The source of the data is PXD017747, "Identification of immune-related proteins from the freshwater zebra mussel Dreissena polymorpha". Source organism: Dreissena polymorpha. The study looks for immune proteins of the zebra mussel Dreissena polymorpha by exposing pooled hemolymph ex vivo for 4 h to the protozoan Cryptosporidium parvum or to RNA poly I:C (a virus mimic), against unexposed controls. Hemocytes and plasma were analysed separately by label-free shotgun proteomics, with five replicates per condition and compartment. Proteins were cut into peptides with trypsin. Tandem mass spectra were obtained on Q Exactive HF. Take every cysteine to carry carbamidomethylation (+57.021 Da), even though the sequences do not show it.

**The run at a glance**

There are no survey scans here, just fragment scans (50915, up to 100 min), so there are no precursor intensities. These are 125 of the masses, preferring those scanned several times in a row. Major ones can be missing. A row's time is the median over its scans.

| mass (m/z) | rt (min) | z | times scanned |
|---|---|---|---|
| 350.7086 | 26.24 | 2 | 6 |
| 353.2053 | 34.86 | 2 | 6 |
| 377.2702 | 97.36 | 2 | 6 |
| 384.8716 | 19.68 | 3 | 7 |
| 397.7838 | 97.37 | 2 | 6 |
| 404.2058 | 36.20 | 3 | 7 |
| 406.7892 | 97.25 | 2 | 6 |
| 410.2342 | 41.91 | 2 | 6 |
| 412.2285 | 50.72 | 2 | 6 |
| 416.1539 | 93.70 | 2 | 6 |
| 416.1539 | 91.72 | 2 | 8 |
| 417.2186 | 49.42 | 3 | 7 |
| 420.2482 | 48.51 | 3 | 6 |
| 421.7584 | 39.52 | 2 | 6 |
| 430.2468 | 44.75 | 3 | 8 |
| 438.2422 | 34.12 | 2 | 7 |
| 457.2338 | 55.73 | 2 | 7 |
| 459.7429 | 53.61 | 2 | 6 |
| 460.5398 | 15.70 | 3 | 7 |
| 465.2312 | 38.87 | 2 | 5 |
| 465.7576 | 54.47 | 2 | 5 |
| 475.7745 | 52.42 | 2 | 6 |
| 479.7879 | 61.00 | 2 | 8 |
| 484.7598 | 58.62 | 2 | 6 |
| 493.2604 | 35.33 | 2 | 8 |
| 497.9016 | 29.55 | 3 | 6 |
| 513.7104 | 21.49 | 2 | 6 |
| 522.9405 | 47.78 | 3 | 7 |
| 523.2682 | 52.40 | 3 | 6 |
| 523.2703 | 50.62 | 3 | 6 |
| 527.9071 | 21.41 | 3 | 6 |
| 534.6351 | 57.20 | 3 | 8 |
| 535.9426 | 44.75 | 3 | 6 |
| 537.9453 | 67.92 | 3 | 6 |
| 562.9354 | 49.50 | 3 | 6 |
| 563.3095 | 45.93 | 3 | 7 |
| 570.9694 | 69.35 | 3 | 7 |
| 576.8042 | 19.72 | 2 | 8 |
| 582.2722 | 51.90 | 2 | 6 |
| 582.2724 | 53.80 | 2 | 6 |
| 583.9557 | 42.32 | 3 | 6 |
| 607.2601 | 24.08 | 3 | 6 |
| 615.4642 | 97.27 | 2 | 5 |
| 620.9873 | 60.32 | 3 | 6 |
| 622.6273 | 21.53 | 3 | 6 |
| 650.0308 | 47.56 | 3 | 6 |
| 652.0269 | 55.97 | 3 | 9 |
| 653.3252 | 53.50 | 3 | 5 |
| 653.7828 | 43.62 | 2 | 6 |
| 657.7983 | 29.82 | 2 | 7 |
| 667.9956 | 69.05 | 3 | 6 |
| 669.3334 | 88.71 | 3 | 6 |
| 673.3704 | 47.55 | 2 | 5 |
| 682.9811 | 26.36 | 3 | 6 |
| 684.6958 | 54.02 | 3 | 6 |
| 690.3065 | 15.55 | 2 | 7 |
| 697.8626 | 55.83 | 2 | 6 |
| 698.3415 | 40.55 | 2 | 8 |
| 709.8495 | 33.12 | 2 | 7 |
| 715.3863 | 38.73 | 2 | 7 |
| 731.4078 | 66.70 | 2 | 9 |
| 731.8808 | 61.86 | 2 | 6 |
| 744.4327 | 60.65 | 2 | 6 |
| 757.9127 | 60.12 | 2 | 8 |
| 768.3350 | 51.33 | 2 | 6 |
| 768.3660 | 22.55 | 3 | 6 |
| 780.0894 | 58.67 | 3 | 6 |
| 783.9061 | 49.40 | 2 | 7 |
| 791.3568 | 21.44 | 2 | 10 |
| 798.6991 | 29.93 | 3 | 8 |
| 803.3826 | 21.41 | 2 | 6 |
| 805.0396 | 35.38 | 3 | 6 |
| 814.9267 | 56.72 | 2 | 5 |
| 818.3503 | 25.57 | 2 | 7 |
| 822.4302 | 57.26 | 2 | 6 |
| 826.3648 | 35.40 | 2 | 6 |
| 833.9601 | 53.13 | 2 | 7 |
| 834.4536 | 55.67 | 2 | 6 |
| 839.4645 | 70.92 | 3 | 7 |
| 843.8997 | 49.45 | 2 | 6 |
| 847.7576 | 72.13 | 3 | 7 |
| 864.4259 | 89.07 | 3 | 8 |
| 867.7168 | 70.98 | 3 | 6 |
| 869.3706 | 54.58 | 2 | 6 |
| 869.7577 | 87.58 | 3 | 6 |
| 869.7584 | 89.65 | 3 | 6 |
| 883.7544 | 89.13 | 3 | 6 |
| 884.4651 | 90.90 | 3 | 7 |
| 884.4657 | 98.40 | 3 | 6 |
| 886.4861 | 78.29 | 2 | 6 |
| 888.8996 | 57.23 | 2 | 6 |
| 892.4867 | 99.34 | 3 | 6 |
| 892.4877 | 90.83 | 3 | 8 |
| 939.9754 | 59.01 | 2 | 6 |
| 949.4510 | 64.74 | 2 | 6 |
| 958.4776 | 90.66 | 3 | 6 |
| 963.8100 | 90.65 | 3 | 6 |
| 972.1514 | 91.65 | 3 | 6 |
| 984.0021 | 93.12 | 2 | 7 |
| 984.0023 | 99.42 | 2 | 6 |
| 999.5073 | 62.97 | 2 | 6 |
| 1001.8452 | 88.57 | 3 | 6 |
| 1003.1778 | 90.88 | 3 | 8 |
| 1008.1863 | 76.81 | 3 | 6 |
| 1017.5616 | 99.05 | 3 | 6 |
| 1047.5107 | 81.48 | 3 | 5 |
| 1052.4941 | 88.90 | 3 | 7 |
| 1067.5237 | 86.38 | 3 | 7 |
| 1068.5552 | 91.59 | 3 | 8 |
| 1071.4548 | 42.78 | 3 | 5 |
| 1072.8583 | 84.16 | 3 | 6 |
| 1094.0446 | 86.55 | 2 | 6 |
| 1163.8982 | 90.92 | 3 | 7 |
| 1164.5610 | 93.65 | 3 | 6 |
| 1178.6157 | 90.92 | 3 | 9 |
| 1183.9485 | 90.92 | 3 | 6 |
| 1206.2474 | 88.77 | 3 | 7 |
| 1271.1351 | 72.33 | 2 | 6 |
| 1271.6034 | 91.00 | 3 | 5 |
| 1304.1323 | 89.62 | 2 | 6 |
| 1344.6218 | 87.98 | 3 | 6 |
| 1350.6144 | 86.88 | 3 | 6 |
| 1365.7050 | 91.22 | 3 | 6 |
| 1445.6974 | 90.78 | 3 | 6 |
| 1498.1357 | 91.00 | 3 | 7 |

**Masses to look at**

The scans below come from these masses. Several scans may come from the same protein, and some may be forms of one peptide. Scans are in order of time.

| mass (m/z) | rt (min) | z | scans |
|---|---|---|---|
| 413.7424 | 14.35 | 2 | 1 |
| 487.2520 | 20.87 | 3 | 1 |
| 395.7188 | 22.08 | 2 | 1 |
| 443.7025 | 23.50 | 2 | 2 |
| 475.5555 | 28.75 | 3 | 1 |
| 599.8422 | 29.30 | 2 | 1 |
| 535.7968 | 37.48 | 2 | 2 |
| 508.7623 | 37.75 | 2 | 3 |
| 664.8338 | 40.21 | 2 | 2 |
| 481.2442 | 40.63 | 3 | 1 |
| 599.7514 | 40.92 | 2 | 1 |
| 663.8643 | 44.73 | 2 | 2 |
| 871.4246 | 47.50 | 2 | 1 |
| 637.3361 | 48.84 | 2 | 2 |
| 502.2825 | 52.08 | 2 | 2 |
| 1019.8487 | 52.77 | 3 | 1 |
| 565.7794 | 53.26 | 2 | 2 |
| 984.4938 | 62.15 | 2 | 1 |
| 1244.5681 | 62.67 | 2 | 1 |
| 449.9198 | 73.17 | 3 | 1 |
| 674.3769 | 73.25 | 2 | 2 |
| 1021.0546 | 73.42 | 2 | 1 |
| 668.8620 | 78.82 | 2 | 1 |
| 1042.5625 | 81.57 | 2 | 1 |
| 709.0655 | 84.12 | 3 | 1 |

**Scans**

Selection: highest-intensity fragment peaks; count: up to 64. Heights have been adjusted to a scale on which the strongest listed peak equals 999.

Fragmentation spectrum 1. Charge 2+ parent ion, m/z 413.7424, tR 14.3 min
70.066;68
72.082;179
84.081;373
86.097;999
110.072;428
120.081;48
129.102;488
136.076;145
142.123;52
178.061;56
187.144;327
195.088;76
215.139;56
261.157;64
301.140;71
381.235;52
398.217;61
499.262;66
Sequences that fit:
- LTLTHNK (98%)
Fragment matches: imm. K-NH3 at 84.081; imm. L/I at 86.097; imm. H at 110.072; y1-H2O at 129.102; a2 at 187.144; b2 at 215.139; y2 at 261.157; y3 at 398.217; y4 at 499.262

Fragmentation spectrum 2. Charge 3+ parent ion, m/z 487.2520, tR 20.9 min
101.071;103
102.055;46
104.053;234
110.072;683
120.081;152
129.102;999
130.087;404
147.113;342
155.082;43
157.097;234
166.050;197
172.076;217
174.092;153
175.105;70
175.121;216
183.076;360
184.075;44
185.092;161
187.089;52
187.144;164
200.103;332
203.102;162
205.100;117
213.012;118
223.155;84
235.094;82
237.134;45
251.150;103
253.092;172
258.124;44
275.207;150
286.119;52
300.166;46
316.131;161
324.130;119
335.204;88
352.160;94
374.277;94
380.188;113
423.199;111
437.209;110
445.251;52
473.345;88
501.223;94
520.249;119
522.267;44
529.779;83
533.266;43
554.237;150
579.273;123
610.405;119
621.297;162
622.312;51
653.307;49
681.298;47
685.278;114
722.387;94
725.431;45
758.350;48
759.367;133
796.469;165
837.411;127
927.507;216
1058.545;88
Sequences that fit:
- AQTTMMADHVVKK (99%)
Fragment matches: imm. Q at 101.071; imm. M at 104.053; imm. H at 110.072; y1-H2O at 129.102; y1-NH3 at 130.087; y1 at 147.113; b2-NH3 at 183.076; b2 at 200.103; y2 at 275.207; int(ADH) at 324.130; int(DHV) at 352.160; y3 at 374.277; int(ADHV) at 423.199; y4 at 473.345; y9 2+ at 529.779; y5 at 610.405; y11-NH3 2+ at 622.312; y6 at 725.431; y7 at 796.469; y8 at 927.507; y9 at 1058.545

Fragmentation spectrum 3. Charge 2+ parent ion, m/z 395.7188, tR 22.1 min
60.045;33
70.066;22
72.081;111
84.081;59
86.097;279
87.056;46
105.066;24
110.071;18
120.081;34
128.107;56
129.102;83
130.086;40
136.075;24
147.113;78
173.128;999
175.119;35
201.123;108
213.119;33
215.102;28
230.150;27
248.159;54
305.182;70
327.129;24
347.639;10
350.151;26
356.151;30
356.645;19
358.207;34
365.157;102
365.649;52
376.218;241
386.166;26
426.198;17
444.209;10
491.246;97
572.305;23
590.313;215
Sequences that fit:
- SIVDAGTK (99%)
Fragment matches: a1 at 60.045; imm. V at 72.081; imm. K-NH3 at 84.081; imm. L/I at 86.097; y1-H2O at 129.102; y1-NH3 at 130.086; y1 at 147.113; a2 at 173.128; b2 at 201.123; int(VD) at 215.102; y2-H2O at 230.150; y2 at 248.159; y3 at 305.182; y4-H2O at 358.207; y4 at 376.218; y5 at 491.246; y6-H2O at 572.305; y6 at 590.313

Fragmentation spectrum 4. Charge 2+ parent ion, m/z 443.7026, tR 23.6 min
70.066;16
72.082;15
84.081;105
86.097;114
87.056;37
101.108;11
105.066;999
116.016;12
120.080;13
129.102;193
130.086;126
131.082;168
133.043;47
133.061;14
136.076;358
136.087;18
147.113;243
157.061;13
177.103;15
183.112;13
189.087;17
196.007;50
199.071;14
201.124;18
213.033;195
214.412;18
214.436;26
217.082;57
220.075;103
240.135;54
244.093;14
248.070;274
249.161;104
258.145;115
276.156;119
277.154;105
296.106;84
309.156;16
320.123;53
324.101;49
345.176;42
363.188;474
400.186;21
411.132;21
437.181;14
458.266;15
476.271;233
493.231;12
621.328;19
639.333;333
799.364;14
Sequences that fit:
- SCYLSEK (99%)
Fragment matches: imm. K-NH3 at 84.081; imm. L/I at 86.097; imm. K at 101.108; y1-H2O at 129.102; y1-NH3 at 130.086; imm. C(cam) at 133.043; imm. Y at 136.076; y1 at 147.113; int(LS-H2O) at 183.112; int(SE-CO) at 189.087; int(SE-H2O) at 199.071; int(LS) at 201.124; int(SE) at 217.082; a2 at 220.075; b2 at 248.070; int(YL-CO) at 249.161; y2-H2O at 258.145; y2 at 276.156; int(YL) at 277.154; int(CY-CO) at 296.106; int(CY) at 324.101; y3-H2O at 345.176; y3 at 363.188; y6 2+ at 400.186; b3 at 411.132; y4 at 476.271; int(YLSE) at 493.231; y5-H2O at 621.328; y5 at 639.333; y6 at 799.364

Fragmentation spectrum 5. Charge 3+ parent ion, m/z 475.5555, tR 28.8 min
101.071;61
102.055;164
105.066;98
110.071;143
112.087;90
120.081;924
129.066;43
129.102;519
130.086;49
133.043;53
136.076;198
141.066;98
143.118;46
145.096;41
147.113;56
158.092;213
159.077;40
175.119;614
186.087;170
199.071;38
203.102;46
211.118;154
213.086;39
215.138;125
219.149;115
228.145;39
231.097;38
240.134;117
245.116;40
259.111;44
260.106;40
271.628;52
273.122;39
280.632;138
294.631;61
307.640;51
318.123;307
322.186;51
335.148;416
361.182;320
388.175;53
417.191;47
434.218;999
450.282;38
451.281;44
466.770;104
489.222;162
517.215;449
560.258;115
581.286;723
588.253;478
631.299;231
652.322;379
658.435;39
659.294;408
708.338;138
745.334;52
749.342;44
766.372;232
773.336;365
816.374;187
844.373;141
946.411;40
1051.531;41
Sequences that fit:
- ARCEAANAFVCR (99%)
Fragment matches: imm. E at 102.055; imm. R-NH3 at 112.087; imm. F at 120.081; imm. C(cam) at 133.043; y1-NH3 at 158.092; y1 at 175.119; int(AN) at 186.087; b2-NH3 at 211.118; b2 at 228.145; b4 2+ at 259.111; int(VC) at 260.106; b5 2+ at 294.631; y2-NH3 at 318.123; y2 at 335.148; b3 at 388.175; y3-NH3 at 417.191; y3 at 434.218; a4 at 489.222; b4 at 517.215; a5 at 560.258; y4 at 581.286; b5 at 588.253; a6 at 631.299; y5 at 652.322; b6 at 659.294; a7 at 745.334; y6-NH3 at 749.342; y6 at 766.372; b7 at 773.336; a8 at 816.374; b8 at 844.373

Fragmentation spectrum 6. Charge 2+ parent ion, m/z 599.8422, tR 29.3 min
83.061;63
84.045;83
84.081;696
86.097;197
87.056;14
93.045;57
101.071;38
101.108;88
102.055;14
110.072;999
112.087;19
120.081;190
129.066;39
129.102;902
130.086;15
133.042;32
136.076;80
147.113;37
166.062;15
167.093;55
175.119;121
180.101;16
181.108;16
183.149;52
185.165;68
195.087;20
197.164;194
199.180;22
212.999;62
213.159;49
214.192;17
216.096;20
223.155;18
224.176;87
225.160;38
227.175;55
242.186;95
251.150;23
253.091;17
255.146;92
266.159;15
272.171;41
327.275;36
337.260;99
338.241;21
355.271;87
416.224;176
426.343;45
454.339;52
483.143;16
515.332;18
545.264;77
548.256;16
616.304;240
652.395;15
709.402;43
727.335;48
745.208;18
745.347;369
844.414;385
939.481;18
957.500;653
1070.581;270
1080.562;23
Sequences that fit:
- KLLVEAEGSPR (99%)
Fragment matches: imm. E-H2O at 84.045; imm. K-NH3 at 84.081; imm. L/I at 86.097; a1 at 101.108; imm. E at 102.055; imm. R-NH3 at 112.087; y1 at 175.119; int(LV-CO) at 185.165; int(LL-CO) at 199.180; int(LV) at 213.159; a2 at 214.192; b2-H2O at 224.176; b2-NH3 at 225.160; int(LL) at 227.175; b2 at 242.186; y2-NH3 at 255.146; y2 at 272.171; a3 at 327.275; b3-H2O at 337.260; b3-NH3 at 338.241; b3 at 355.271; y4 at 416.224; a4 at 426.343; b4 at 454.339; y5 at 545.264; y6 at 616.304; y7-H2O at 727.335; y7 at 745.347; y8 at 844.414; y9-H2O at 939.481; y9 at 957.500; y10 at 1070.581

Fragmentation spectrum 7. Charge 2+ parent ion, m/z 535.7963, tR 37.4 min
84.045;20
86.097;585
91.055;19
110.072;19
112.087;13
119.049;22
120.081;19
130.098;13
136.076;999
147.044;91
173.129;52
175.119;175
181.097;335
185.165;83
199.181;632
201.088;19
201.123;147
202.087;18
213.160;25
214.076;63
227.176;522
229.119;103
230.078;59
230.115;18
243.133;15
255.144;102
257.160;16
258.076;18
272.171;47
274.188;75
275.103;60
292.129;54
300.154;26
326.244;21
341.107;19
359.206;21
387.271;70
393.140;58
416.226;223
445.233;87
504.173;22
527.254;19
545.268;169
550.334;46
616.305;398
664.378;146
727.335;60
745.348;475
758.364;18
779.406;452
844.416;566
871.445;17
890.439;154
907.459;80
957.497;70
Compared with scan 6, this peptide measures about 128.09 Da lighter. Shared peaks include that scan's y1, y2, y4, y5, y6, y7, y8 and y9. Shifted by that mass: scan 6's b3 to 227.176 (b2 here), b4 to 326.244 (b3 here).
Sequences that fit:
- LLVEAEGSPR (99%)
Fragment matches: imm. E-H2O at 84.045; imm. L/I at 86.097; imm. R-NH3 at 112.087; y1 at 175.119; int(LV-CO) at 185.165; a2 at 199.181; int(EA) at 201.088; int(VE-CO) at 201.123; int(LV) at 213.160; b2 at 227.176; int(VE) at 229.119; y2-NH3 at 255.144; y2 at 272.171; int(VEA) at 300.154; b3 at 326.244; y3 at 359.206; y4 at 416.226; y5-H2O at 527.254; y5 at 545.268; y6 at 616.305; y7-H2O at 727.335; y7 at 745.348; y8 at 844.416; y9 at 957.497
Probably mixed in: YQDNYIVR [z=2] - y2 at 274.188; b2 at 292.129; y3 at 387.271; y4 at 550.334; y5 at 664.378; y6 at 779.406; y7 at 907.459

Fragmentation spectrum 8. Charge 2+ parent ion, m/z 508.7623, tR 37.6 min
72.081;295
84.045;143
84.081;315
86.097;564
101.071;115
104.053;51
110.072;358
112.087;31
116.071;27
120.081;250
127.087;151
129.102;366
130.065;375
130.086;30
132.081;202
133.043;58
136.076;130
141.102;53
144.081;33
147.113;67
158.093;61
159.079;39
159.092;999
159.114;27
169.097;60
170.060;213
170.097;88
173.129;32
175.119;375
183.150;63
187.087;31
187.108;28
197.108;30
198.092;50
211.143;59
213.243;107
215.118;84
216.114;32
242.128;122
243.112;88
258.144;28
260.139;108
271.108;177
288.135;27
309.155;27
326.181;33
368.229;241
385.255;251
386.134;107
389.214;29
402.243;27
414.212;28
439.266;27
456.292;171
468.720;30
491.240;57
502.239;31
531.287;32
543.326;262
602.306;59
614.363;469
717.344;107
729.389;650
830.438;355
Sequences that fit:
- WTDASAPIR (99%)
Fragment matches: imm. L/I at 86.097; imm. R-NH3 at 112.087; int(AP-CO) at 141.102; y1-NH3 at 158.093; imm. W at 159.092; int(AP) at 169.097; y1 at 175.119; int(PI-CO) at 183.150; int(PI) at 211.143; a2 at 260.139; b2 at 288.135; y3-NH3 at 368.229; y3 at 385.255; y4-NH3 at 439.266; y4 at 456.292; y5 at 543.326; y6 at 614.363; y7 at 729.389; y8 at 830.438

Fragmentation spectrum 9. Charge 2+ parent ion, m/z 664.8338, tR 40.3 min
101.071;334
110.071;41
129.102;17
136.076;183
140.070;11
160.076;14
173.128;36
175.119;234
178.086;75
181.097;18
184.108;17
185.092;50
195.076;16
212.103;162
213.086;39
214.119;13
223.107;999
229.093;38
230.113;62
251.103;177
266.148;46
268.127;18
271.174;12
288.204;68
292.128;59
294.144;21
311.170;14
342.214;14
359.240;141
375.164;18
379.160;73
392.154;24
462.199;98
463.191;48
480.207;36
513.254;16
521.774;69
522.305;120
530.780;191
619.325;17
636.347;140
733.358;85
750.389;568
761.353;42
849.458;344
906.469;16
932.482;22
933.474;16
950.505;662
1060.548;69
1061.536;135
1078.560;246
Sequences that fit:
- SYQTVNNYAIR (99%)
Fragment matches: imm. Q at 101.071; imm. Y at 136.076; y1 at 175.119; int(QT-H2O) at 212.103; int(VN) at 214.119; a2 at 223.107; int(NN) at 229.093; int(QT) at 230.113; b2 at 251.103; y2-NH3 at 271.174; y2 at 288.204; int(YQ) at 292.128; y3-NH3 at 342.214; y3 at 359.240; b3 at 379.160; int(NNY) at 392.154; b4-H2O at 462.199; int(NNYA) at 463.191; b4 at 480.207; y4 at 522.305; y9-H2O 2+ at 530.780; y5-NH3 at 619.325; y5 at 636.347; y6-NH3 at 733.358; y6 at 750.389; y7 at 849.458; y8-NH3 at 933.474; y8 at 950.505; y9-H2O at 1060.548; y9-NH3 at 1061.536; y9 at 1078.560

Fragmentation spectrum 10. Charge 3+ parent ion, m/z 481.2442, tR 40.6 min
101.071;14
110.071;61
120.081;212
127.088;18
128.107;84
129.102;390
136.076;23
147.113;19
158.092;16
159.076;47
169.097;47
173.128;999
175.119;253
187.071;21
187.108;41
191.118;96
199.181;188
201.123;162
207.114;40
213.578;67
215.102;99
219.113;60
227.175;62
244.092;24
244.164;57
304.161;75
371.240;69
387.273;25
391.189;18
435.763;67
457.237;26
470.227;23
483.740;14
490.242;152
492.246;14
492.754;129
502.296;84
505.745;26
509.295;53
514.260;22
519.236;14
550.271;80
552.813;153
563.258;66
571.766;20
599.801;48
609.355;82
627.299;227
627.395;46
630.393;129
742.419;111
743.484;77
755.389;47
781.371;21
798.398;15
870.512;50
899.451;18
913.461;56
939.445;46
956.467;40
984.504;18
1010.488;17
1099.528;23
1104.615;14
Sequences that fit: no peptide assigned

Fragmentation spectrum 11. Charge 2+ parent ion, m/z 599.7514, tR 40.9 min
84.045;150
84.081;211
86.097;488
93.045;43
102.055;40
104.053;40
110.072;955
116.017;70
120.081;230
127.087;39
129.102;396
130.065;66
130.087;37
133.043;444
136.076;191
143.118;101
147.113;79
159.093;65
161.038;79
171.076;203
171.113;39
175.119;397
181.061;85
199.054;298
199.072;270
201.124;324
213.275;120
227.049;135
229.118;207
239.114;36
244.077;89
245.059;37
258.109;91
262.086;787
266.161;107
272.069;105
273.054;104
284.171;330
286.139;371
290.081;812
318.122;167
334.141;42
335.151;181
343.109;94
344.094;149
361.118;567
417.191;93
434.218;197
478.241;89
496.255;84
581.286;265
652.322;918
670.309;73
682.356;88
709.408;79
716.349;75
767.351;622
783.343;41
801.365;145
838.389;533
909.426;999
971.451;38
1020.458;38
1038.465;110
Relative to scan 5, this peptide measures about 226.16 Da lighter. Shared peaks include that scan's y1, y2, y3, y4 and y5.
Sequences that fit:
- CEAAN(+0.98)AFVCR (99%)
Fragment matches: imm. E-H2O at 84.045; imm. E at 102.055; imm. F at 120.081; a1 at 133.043; y1 at 175.119; int(AAN(+0.98)) at 258.109; a2 at 262.086; b2-H2O at 272.069; b2 at 290.081; y2-NH3 at 318.122; int(N(+0.98)AF) at 334.141; y2 at 335.151; b3-H2O at 343.109; b3 at 361.118; y3-NH3 at 417.191; y3 at 434.218; y4 at 581.286; y5 at 652.322; y6 at 767.351; y7 at 838.389; y8 at 909.426; y9-H2O at 1020.458; y9 at 1038.465

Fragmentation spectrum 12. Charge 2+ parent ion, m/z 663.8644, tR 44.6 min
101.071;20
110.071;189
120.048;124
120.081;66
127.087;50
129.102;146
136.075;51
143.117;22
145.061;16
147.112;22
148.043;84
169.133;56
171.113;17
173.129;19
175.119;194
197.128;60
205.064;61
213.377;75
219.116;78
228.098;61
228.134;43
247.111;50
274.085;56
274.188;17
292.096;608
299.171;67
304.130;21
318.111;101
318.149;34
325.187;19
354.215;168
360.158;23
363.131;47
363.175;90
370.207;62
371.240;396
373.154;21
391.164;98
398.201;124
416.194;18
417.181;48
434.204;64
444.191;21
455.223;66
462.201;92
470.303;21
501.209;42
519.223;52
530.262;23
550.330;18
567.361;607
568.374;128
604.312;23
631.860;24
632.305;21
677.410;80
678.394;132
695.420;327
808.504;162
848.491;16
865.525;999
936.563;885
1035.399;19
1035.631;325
Sequences that fit:
- SGM(+15.99)VAGIQPVPVR (99%)
Fragment matches: imm. Q at 101.071; int(VA-CO) at 143.117; b2 at 145.061; int(PV-CO) at 169.133; int(VA) at 171.113; y1 at 175.119; int(PV) at 197.128; int(GM(+15.99)) at 205.064; int(M(+15.99)V-CO) at 219.116; b3-CH4SO at 228.098; int(VAG) at 228.134; int(M(+15.99)V) at 247.111; b3-H2O at 274.085; y2 at 274.188; b3 at 292.096; int(GIQ) at 299.171; int(GM(+15.99)V) at 304.130; int(M(+15.99)VA) at 318.149; int(QPV) at 325.187; y3-NH3 at 354.215; int(AGIQ) at 370.207; y3 at 371.240; b4-H2O at 373.154; b4 at 391.164; b5-CH4SO at 398.201; a5 at 434.204; b5-H2O at 444.191; b6-CH4SO at 455.223; b5 at 462.201; y4 at 470.303; b6-H2O at 501.209; b6 at 519.223; y5-NH3 at 550.330; y5 at 567.361; a7 at 604.312; precursor-CH4SO 2+ at 631.860; b7 at 632.305; y6-NH3 at 678.394; y6 at 695.420; y7 at 808.504; y8-NH3 at 848.491; y8 at 865.525; y9 at 936.563; y10 at 1035.631

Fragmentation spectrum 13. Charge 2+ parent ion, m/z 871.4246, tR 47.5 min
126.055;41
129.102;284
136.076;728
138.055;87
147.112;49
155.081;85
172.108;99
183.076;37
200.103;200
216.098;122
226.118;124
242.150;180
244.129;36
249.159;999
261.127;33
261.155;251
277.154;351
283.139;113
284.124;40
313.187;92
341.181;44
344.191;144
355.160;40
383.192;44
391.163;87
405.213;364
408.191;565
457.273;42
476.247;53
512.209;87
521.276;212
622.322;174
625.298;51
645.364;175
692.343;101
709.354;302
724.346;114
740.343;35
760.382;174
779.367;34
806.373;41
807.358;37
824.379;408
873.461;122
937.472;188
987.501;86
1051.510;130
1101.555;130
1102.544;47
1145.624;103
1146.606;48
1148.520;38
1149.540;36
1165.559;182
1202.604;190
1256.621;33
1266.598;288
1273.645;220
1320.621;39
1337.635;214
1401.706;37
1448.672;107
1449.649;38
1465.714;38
Sequences that fit:
- YLQATNNLDSTIM(+15.99)NK (99%)
Fragment matches: y1-H2O at 129.102; imm. Y at 136.076; y1 at 147.112; int(QA-CO) at 172.108; int(QA) at 200.103; int(TN) at 216.098; int(LQ) at 242.150; y2-NH3 at 244.129; a2 at 249.159; int(IM(+15.99)) at 261.127; y2 at 261.155; b2 at 277.154; int(LQA) at 313.187; y3-CH4SO at 344.191; y3-NH3 at 391.163; b3 at 405.213; y3 at 408.191; y4-CH4SO at 457.273; b4 at 476.247; y4 at 521.276; y5 at 622.322; y6 at 709.354; y13-H2O 2+ at 724.346; y7-CH4SO at 760.382; y7-H2O at 806.373; y7-NH3 at 807.358; y7 at 824.379; y8-CH4SO at 873.461; y8 at 937.472; y9 at 1051.510; y10-CH4SO at 1101.555; y10-NH3 at 1148.520; y10 at 1165.559; y11-CH4SO at 1202.604; y11 at 1266.598; y12-CH4SO at 1273.645; y12-NH3 at 1320.621; y12 at 1337.635; y13-NH3 at 1448.672

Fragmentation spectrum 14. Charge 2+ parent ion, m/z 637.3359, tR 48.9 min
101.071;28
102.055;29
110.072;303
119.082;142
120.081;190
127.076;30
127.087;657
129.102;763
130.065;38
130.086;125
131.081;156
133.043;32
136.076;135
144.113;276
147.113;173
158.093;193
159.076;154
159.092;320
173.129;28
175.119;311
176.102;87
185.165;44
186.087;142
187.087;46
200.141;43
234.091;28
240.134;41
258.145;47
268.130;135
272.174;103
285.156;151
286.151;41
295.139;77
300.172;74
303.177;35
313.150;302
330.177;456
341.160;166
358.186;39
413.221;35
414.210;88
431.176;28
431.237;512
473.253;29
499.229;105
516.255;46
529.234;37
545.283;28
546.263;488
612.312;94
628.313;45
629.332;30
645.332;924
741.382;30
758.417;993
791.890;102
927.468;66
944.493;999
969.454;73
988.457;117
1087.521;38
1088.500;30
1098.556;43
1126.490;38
Sequences that fit:
- SAK(+43.01)WLVDQQR (90%)
Fragment matches: imm. Q at 101.071; a2 at 131.081; y1-NH3 at 158.093; b2 at 159.076; imm. W at 159.092; y1 at 175.119; int(WL-CO) at 272.174; y2-NH3 at 286.151; int(WL) at 300.172; y2 at 303.177; b3-NH3 at 313.150; b3 at 330.177; int(K(+43.01)W) at 358.186; b7-H2O 2+ at 413.221; y3-NH3 at 414.210; y3 at 431.237; b4-NH3 at 499.229; b4 at 516.255; y4-NH3 at 529.234; y4 at 546.263; b5-NH3 at 612.312; y5 at 645.332; y6-NH3 at 741.382; y6 at 758.417; y7-NH3 at 927.468; y7 at 944.493; y8-NH3 at 1098.556

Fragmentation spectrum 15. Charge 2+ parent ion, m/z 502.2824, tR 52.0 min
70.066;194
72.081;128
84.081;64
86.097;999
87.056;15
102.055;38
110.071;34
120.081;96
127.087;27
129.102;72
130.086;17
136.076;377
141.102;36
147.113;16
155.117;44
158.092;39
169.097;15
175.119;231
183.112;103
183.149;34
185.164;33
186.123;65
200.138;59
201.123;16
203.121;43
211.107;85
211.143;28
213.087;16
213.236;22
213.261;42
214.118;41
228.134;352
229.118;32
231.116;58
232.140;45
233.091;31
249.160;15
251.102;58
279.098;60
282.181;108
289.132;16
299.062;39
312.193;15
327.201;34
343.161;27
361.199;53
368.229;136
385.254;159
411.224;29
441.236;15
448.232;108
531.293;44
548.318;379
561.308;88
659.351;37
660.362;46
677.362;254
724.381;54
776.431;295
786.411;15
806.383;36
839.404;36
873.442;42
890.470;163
Sequences that fit:
- INVEYPLR (99%)
Fragment matches: imm. P at 70.066; imm. V at 72.081; imm. L/I at 86.097; imm. N at 87.056; imm. E at 102.055; imm. Y at 136.076; y1-NH3 at 158.092; y1 at 175.119; int(PL-CO) at 183.149; int(NV-CO) at 186.123; a2 at 200.138; int(VE-CO) at 201.123; b2-NH3 at 211.107; int(PL) at 211.143; int(NV) at 214.118; b2 at 228.134; int(VE) at 229.118; b3 at 327.201; int(NVE) at 343.161; y3-NH3 at 368.229; y3 at 385.254; y4-NH3 at 531.293; y4 at 548.318; y5-H2O at 659.351; y5 at 677.362; y6 at 776.431; y7-NH3 at 873.442; y7 at 890.470

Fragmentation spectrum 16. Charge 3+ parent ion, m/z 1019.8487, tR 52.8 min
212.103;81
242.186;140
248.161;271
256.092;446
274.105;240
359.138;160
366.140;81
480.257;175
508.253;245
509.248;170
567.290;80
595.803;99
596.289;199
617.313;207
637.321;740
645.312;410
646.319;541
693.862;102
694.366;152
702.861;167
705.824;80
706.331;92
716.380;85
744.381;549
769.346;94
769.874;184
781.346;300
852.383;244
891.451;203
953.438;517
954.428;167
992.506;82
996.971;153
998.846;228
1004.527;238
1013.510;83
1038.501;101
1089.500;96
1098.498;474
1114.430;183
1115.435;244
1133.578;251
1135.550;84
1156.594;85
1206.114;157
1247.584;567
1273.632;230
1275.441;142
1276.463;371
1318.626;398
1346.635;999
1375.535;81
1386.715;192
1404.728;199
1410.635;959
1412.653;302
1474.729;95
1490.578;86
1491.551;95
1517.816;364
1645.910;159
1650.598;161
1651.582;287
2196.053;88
Sequences that fit: unassigned

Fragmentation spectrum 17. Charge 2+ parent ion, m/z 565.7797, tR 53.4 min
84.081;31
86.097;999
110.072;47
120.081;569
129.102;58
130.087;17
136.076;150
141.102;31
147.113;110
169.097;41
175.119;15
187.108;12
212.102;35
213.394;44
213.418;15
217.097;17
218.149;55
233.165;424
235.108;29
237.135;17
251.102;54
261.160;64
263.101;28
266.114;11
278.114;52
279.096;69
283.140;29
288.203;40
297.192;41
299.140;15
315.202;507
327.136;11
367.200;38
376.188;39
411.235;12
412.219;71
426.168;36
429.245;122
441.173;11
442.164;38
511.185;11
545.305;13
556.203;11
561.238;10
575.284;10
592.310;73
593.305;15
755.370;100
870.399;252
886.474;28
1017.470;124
Sequences that fit:
- IFDYYNPAK (99%)
Fragment matches: imm. K-NH3 at 84.081; imm. L/I at 86.097; imm. F at 120.081; y1-H2O at 129.102; y1-NH3 at 130.087; imm. Y at 136.076; int(PA-CO) at 141.102; y1 at 147.113; int(PA) at 169.097; int(NP) at 212.102; y2 at 218.149; a2 at 233.165; int(FD-CO) at 235.108; int(DY-CO) at 251.102; b2 at 261.160; int(FD) at 263.101; int(YN) at 278.114; int(DY) at 279.096; int(NPA) at 283.140; y3-H2O at 297.192; int(YY-CO) at 299.140; y3 at 315.202; int(YY) at 327.136; b3 at 376.188; y4-H2O at 411.235; y4-NH3 at 412.219; int(FDY) at 426.168; y4 at 429.245; int(DYY) at 442.164; int(DYYN) at 556.203; y5-NH3 at 575.284; y5 at 592.310; y6 at 755.370; y7 at 870.399; y8 at 1017.470

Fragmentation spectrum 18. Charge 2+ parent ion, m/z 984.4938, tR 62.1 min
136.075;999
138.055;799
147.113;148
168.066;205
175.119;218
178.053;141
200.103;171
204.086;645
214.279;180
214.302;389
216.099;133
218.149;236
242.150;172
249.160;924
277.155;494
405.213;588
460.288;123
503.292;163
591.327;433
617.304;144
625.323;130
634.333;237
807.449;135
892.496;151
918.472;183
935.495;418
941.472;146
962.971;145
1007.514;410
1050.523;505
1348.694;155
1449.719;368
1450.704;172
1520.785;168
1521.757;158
Relative to scan 13, this peptide measures about 226.14 Da heavier. Recurring here: scan 13's b2, b3 and y1. Shifted by that mass: scan 13's y3 to 634.333 (y5 here), y6 to 935.495 (y8 here), y7 to 1050.523 (y9 here).
Sequences that fit:
- YLQATNNLDSTIMNK(+43.01)AK (70%)
Fragment matches: imm. Y at 136.075; y1 at 147.113; int(QA) at 200.103; int(TN) at 216.099; y2 at 218.149; int(LQ) at 242.150; a2 at 249.160; b2 at 277.155; b3 at 405.213; y4 at 503.292; y5-NH3 at 617.304; y5 at 634.333; b8 at 918.472; y8 at 935.495; y9 at 1050.523

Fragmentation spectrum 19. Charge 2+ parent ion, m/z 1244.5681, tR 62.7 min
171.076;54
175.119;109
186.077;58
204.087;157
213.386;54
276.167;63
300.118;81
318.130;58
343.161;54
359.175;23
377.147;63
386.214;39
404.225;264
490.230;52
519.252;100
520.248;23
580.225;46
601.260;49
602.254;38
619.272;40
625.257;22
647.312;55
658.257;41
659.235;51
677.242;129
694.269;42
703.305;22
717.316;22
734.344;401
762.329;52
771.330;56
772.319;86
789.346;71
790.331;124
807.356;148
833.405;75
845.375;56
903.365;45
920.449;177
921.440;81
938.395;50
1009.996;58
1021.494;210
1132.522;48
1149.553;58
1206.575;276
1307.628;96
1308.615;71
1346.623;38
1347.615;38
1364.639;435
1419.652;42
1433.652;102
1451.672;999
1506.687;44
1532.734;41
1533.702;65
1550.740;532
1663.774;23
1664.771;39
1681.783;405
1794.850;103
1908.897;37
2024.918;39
Sequences that fit:
- STEFDNLMVSGTGQTSVSQDQTR (99%)
Fragment matches: b2-H2O at 171.076; y1 at 175.119; y2 at 276.167; b3-H2O at 300.118; b3 at 318.130; int(DNL) at 343.161; int(NLM) at 359.175; int(FDN) at 377.147; y3-H2O at 386.214; y3 at 404.225; int(FDNL) at 490.230; y4 at 519.252; b5 at 580.225; y5 at 647.312; b6-NH3 at 677.242; b6 at 694.269; y6-NH3 at 717.316; y6 at 734.344; b7-H2O at 789.346; b7-NH3 at 790.331; b7 at 807.356; y7 at 833.405; y8 at 920.449; b8 at 938.395; y9 at 1021.494; y10-NH3 at 1132.522; y10 at 1149.553; y11 at 1206.575; y12 at 1307.628; y13-H2O at 1346.623; y13-NH3 at 1347.615; y13 at 1364.639; y14-H2O at 1433.652; y14 at 1451.672; y15-H2O at 1532.734; y15-NH3 at 1533.702; y15 at 1550.740; y16-H2O at 1663.774; y16-NH3 at 1664.771; y16 at 1681.783; y17 at 1794.850; y18 at 1908.897

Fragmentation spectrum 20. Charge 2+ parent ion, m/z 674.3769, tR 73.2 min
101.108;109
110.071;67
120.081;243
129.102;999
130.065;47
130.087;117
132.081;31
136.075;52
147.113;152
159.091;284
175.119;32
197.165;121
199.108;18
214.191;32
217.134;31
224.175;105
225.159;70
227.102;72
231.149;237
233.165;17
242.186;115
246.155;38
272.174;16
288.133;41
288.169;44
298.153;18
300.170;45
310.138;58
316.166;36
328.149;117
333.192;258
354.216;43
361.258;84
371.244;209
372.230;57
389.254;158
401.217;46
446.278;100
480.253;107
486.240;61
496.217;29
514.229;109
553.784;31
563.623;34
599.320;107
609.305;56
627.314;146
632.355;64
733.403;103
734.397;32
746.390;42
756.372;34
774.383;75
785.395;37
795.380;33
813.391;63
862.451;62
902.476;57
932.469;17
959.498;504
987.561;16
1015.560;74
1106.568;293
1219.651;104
Sequences that fit:
- KLFPETWLWK (99%)
Fragment matches: a1 at 101.108; imm. F at 120.081; y1-H2O at 129.102; y1-NH3 at 130.087; y1 at 147.113; imm. W at 159.091; int(PE-CO) at 199.108; a2 at 214.191; b2-H2O at 224.175; b2-NH3 at 225.159; int(PE) at 227.102; b2 at 242.186; int(WL-CO) at 272.174; int(TW) at 288.133; int(WL) at 300.170; int(PET-H2O) at 310.138; y2-NH3 at 316.166; int(PET) at 328.149; y2 at 333.192; a3 at 361.258; b3-H2O at 371.244; b3-NH3 at 372.230; b3 at 389.254; int(TWL) at 401.217; y3 at 446.278; y7 2+ at 480.253; int(PETW) at 514.229; y8 2+ at 553.784; int(PETWL) at 627.314; y4 at 632.355; y5 at 733.403; int(PETWLW) at 813.391; y6 at 862.451; b7 at 902.476; y7 at 959.498; a8 at 987.561; b8 at 1015.560; y8 at 1106.568; y9 at 1219.651

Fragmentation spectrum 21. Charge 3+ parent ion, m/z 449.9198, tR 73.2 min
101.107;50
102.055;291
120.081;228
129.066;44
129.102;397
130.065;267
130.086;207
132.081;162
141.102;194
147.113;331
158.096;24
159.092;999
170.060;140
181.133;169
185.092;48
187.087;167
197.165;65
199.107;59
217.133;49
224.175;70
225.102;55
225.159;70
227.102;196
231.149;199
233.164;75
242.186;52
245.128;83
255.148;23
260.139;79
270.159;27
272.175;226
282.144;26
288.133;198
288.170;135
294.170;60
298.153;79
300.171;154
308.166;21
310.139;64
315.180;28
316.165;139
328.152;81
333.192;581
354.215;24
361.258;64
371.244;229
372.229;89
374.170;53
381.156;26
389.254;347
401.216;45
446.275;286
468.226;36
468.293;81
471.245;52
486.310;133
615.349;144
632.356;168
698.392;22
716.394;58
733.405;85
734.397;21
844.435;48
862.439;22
Same neutral mass as scan 20, at another charge and at about the same time. Recurring here: that scan's b2, b3, y1, y2, y3, y4, y5 and y6.
Sequences that fit:
- KLFPETWLWK (99%)
Fragment matches: a1 at 101.107; imm. E at 102.055; imm. F at 120.081; y1-H2O at 129.102; y1-NH3 at 130.086; y1 at 147.113; imm. W at 159.092; int(PE-CO) at 199.107; int(FP-CO) at 217.133; b2-H2O at 224.175; b2-NH3 at 225.159; int(PE) at 227.102; b2 at 242.186; int(FP) at 245.128; int(TW-CO) at 260.139; int(WL-CO) at 272.175; int(TW) at 288.133; int(WL) at 300.171; y4-NH3 2+ at 308.166; int(PET-H2O) at 310.139; y2-H2O at 315.180; y2-NH3 at 316.165; int(PET) at 328.152; y2 at 333.192; a3 at 361.258; b3-H2O at 371.244; b3-NH3 at 372.229; int(FPE) at 374.170; b3 at 389.254; int(TWL) at 401.216; y3 at 446.275; b4-H2O at 468.293; y7-H2O 2+ at 471.245; b4 at 486.310; b5 at 615.349; y4 at 632.356; b6-H2O at 698.392; b6 at 716.394; y5 at 733.405; y6-H2O at 844.435; y6 at 862.439

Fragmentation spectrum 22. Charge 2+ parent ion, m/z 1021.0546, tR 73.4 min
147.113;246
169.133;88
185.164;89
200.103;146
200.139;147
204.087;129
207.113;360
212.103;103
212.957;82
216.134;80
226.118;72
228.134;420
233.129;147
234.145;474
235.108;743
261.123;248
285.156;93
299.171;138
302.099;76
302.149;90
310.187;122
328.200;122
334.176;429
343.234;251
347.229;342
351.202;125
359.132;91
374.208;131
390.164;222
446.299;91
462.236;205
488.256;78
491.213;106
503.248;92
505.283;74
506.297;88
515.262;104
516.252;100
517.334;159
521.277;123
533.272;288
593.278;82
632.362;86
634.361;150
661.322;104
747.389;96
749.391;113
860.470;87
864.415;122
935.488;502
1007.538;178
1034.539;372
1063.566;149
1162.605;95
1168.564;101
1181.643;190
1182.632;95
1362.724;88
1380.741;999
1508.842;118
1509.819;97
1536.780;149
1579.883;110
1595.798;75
Sequences that fit:
- SFVQAKPYIFIDDAVISK (99%)
Fragment matches: y1 at 147.113; int(QA) at 200.103; int(AK) at 200.139; a2 at 207.113; y2-H2O at 216.134; int(VQ) at 228.134; int(PY-CO) at 233.129; y2 at 234.145; b2 at 235.108; int(PY) at 261.123; int(VQA) at 299.171; int(DDA) at 302.099; int(QAK) at 328.200; b3 at 334.176; y3 at 347.229; int(PYI) at 374.208; y4 at 446.299; b4 at 462.236; int(FIDD) at 491.213; b5-H2O at 515.262; y5 at 517.334; int(PYIF) at 521.277; b5 at 533.272; y6 at 632.362; int(PYIFI) at 634.361; y7 at 747.389; int(PYIFID) at 749.391; y8 at 860.470; y9 at 1007.538; b10 at 1181.643; y12-H2O at 1362.724; y12 at 1380.741; y13 at 1508.842; y14 at 1579.883; b14 at 1595.798
Probably mixed in: KNPYEIEFFPNM(+15.99)PDNFKPGFGAYPVK [z=3] - y3 at 343.234; y4 at 506.297; b9 at 1168.564; y14 at 1536.780

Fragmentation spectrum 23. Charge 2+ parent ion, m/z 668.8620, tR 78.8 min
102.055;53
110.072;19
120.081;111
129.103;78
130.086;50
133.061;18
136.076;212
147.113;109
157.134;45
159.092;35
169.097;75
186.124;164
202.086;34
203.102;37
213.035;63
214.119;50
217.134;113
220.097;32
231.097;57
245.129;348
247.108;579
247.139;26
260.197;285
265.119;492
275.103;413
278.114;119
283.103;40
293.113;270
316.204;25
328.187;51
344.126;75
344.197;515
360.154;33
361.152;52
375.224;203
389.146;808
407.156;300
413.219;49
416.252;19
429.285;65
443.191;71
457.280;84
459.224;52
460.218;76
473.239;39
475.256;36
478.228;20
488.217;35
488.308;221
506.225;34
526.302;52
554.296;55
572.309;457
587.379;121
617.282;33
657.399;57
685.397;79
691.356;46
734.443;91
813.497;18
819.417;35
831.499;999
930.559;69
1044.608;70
Sequences that fit:
- EYNVPFVIDLK (99%)
Fragment matches: a1 at 102.055; imm. F at 120.081; y1-H2O at 129.103; y1-NH3 at 130.086; imm. Y at 136.076; y1 at 147.113; int(NV-CO) at 186.124; int(NV) at 214.119; int(PF-CO) at 217.134; int(PF) at 245.129; y2 at 260.197; a2 at 265.119; b2-H2O at 275.103; int(YN) at 278.114; b2 at 293.113; int(VID) at 328.187; int(VPF) at 344.197; y3 at 375.224; b3-H2O at 389.146; b3 at 407.156; y7 2+ at 416.252; int(PFVI) at 457.280; int(FVID) at 475.256; a4 at 478.228; b4-H2O at 488.217; y4 at 488.308; b4 at 506.225; int(PFVID) at 572.309; y5 at 587.379; int(PFVIDL) at 685.397; y6 at 734.443; y7 at 831.499; y8 at 930.559; y9 at 1044.608

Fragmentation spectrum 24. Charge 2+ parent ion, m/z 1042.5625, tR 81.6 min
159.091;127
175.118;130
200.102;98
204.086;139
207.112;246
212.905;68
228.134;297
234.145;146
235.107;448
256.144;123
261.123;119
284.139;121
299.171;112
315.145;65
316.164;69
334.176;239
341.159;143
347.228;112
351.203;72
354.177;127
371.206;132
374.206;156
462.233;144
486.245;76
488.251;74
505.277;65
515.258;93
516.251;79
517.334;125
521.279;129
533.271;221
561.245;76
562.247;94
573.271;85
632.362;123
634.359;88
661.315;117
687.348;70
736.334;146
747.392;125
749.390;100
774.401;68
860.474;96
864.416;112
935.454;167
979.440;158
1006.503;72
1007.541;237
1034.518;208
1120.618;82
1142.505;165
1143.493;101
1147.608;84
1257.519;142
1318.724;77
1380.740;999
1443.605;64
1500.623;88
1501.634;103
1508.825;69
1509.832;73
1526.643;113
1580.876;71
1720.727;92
Compared with scan 22, this peptide measures about 43.02 Da heavier. The peaks in common include scan 22's y2, y3, y5, y6, y7, y8, y9 and y12.
Sequences that fit:
- SFVQAK(+43.01)PYIFIDDAVISK (90%)
Fragment matches: int(QA) at 200.102; a2 at 207.112; int(VQ) at 228.134; y2 at 234.145; b2 at 235.107; int(PY) at 261.123; int(VQA) at 299.171; b3-H2O at 316.164; b3 at 334.176; y3 at 347.228; int(QAK(+43.01)) at 371.206; int(PYI) at 374.206; b4 at 462.233; a5 at 505.277; b5-H2O at 515.258; y5 at 517.334; int(PYIF) at 521.279; b5 at 533.271; y6 at 632.362; int(PYIFI) at 634.359; b6-NH3 at 687.348; y7 at 747.392; int(PYIFID) at 749.390; y8 at 860.474; y9 at 1007.541; y10 at 1120.618; y12 at 1380.740

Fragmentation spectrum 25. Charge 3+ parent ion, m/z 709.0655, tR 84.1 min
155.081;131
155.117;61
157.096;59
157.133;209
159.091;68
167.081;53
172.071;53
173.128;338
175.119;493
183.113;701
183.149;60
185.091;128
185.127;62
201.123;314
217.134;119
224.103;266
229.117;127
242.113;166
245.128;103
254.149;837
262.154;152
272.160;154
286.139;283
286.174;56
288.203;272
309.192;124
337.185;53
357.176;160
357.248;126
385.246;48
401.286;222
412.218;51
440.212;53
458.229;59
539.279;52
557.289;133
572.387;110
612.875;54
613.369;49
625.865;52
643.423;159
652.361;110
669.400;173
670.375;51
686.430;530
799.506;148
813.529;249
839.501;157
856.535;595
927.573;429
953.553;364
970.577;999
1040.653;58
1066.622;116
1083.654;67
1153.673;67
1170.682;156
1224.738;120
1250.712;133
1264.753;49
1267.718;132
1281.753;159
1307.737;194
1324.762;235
Sequences that fit:
- VTAIGDLMGPSINGLNK(+43.01)LIR (90%)
Fragment matches: int(GP) at 155.081; int(PS-CO) at 157.096; int(AI-CO) at 157.133; int(PS-H2O) at 167.081; int(NG) at 172.071; a2 at 173.128; y1 at 175.119; b2-H2O at 183.113; int(PS) at 185.091; int(AI) at 185.127; b2 at 201.123; int(GPS-H2O) at 224.103; int(DL) at 229.117; int(GPS) at 242.113; b3-H2O at 254.149; b3 at 272.160; int(IGD) at 286.139; int(TAI) at 286.174; y2 at 288.203; int(AIGD) at 357.176; a4 at 357.248; b4 at 385.246; y3 at 401.286; int(PSIN) at 412.218; b6-H2O at 539.279; b6 at 557.289; y4 at 572.387; y11-NH3 2+ at 625.865; b7-H2O at 652.361; y5-NH3 at 669.400; b7 at 670.375; y5 at 686.430; y6 at 799.506; y7-NH3 at 839.501; y7 at 856.535; y8-NH3 at 953.553; y8 at 970.577; y9 at 1083.654; y10-NH3 at 1153.673; y10 at 1170.682; y11-NH3 at 1250.712; y12-NH3 at 1307.737; y12 at 1324.762

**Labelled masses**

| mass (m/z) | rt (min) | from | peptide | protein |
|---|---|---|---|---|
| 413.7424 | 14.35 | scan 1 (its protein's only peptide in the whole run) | LTLTHNK | Disease resistance R13L4/SHOC-2-like LRR domain-containing protein (A0A9D4BF28) (rests on one peptide) |
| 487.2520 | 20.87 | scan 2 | AQTTMMADHVVKK | Uncharacterized protein (A0A9D4M9N4) |
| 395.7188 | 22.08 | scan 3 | SIVDAGTK | Uncharacterized protein (A0A9D4M9N4) |
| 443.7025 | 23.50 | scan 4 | SCYLSEK | Apple domain-containing protein (A0A9D4C9F4) |
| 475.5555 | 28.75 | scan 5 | ARCEAANAFVCR | Apple domain-containing protein (A0A9D4C9F4) |
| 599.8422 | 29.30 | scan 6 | KLLVEAEGSPR | Uncharacterized protein (A0A9D4M9N4) |
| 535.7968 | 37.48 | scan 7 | LLVEAEGSPR | Uncharacterized protein (A0A9D4M9N4) |
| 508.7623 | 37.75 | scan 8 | WTDASAPIR | Uncharacterized protein (A0A9D4M9N4) |
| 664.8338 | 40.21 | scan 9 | SYQTVNNYAIR | Apple domain-containing protein (A0A9D4C9F4) |
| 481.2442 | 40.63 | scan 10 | unlabelled | - |
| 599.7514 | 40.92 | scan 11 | CEAAN(+0.98)AFVCR | Apple domain-containing protein (A0A9D4C9F4) |
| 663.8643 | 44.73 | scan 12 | SGM(+15.99)VAGIQPVPVR | Uncharacterized protein (A0A9D4M9N4) |
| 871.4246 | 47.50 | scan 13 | YLQATNNLDSTIM(+15.99)NK | Uncharacterized protein (A0A9D4M9N4) |
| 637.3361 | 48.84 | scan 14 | SAK(+43.01)WLVDQQR | Uncharacterized protein (A0A9D4M9N4) |
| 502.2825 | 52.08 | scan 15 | INVEYPLR | Uncharacterized protein (A0A9D4M9N4) |
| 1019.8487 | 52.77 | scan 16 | unlabelled | - |
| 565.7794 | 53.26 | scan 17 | IFDYYNPAK | Uncharacterized protein (A0A9D4M9N4) |
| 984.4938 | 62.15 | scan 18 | YLQATNNLDSTIMNK(+43.01)AK (uncertain) | Uncharacterized protein (A0A9D4M9N4), if the peptide is right |
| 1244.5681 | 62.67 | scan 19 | STEFDNLMVSGTGQTSVSQDQTR | Uncharacterized protein (A0A9D4M9N4) |
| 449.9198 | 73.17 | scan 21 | KLFPETWLWK | Uncharacterized protein (A0A9D4M9N4) |
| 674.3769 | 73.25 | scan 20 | KLFPETWLWK | Uncharacterized protein (A0A9D4M9N4) |
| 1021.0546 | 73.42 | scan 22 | SFVQAKPYIFIDDAVISK | Uncharacterized protein (A0A9D4M9N4) |
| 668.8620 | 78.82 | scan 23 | EYNVPFVIDLK | Uncharacterized protein (A0A9D4M9N4) |
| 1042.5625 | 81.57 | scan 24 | SFVQAK(+43.01)PYIFIDDAVISK | Uncharacterized protein (A0A9D4M9N4) |
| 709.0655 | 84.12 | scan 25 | VTAIGDLMGPSINGLNK(+43.01)LIR | Uncharacterized protein (A0A9D4M9N4) |

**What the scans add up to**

- Scans 2, 3, 6, 7, 8, 12, 13, 14, 15, 17, 19, 20, 21, 22, 23, 24 and 25: 15 peptides of Uncharacterized protein (DPMN_036568, A0A9D4M9N4). These scans cover residues 28-36, 61-70, 160-182, 212-245, 254-261, 271-290, 312-326, 369-396, 494-501 and 739-760 of its 789 residues. Scan 18 may belong here too.
- Scans 4, 5, 9 and 11: 4 peptides of Apple domain-containing protein (DPMN_062230, A0A9D4C9F4). These scans cover residues 229-239, 256-267 and 277-283 of its 329 residues.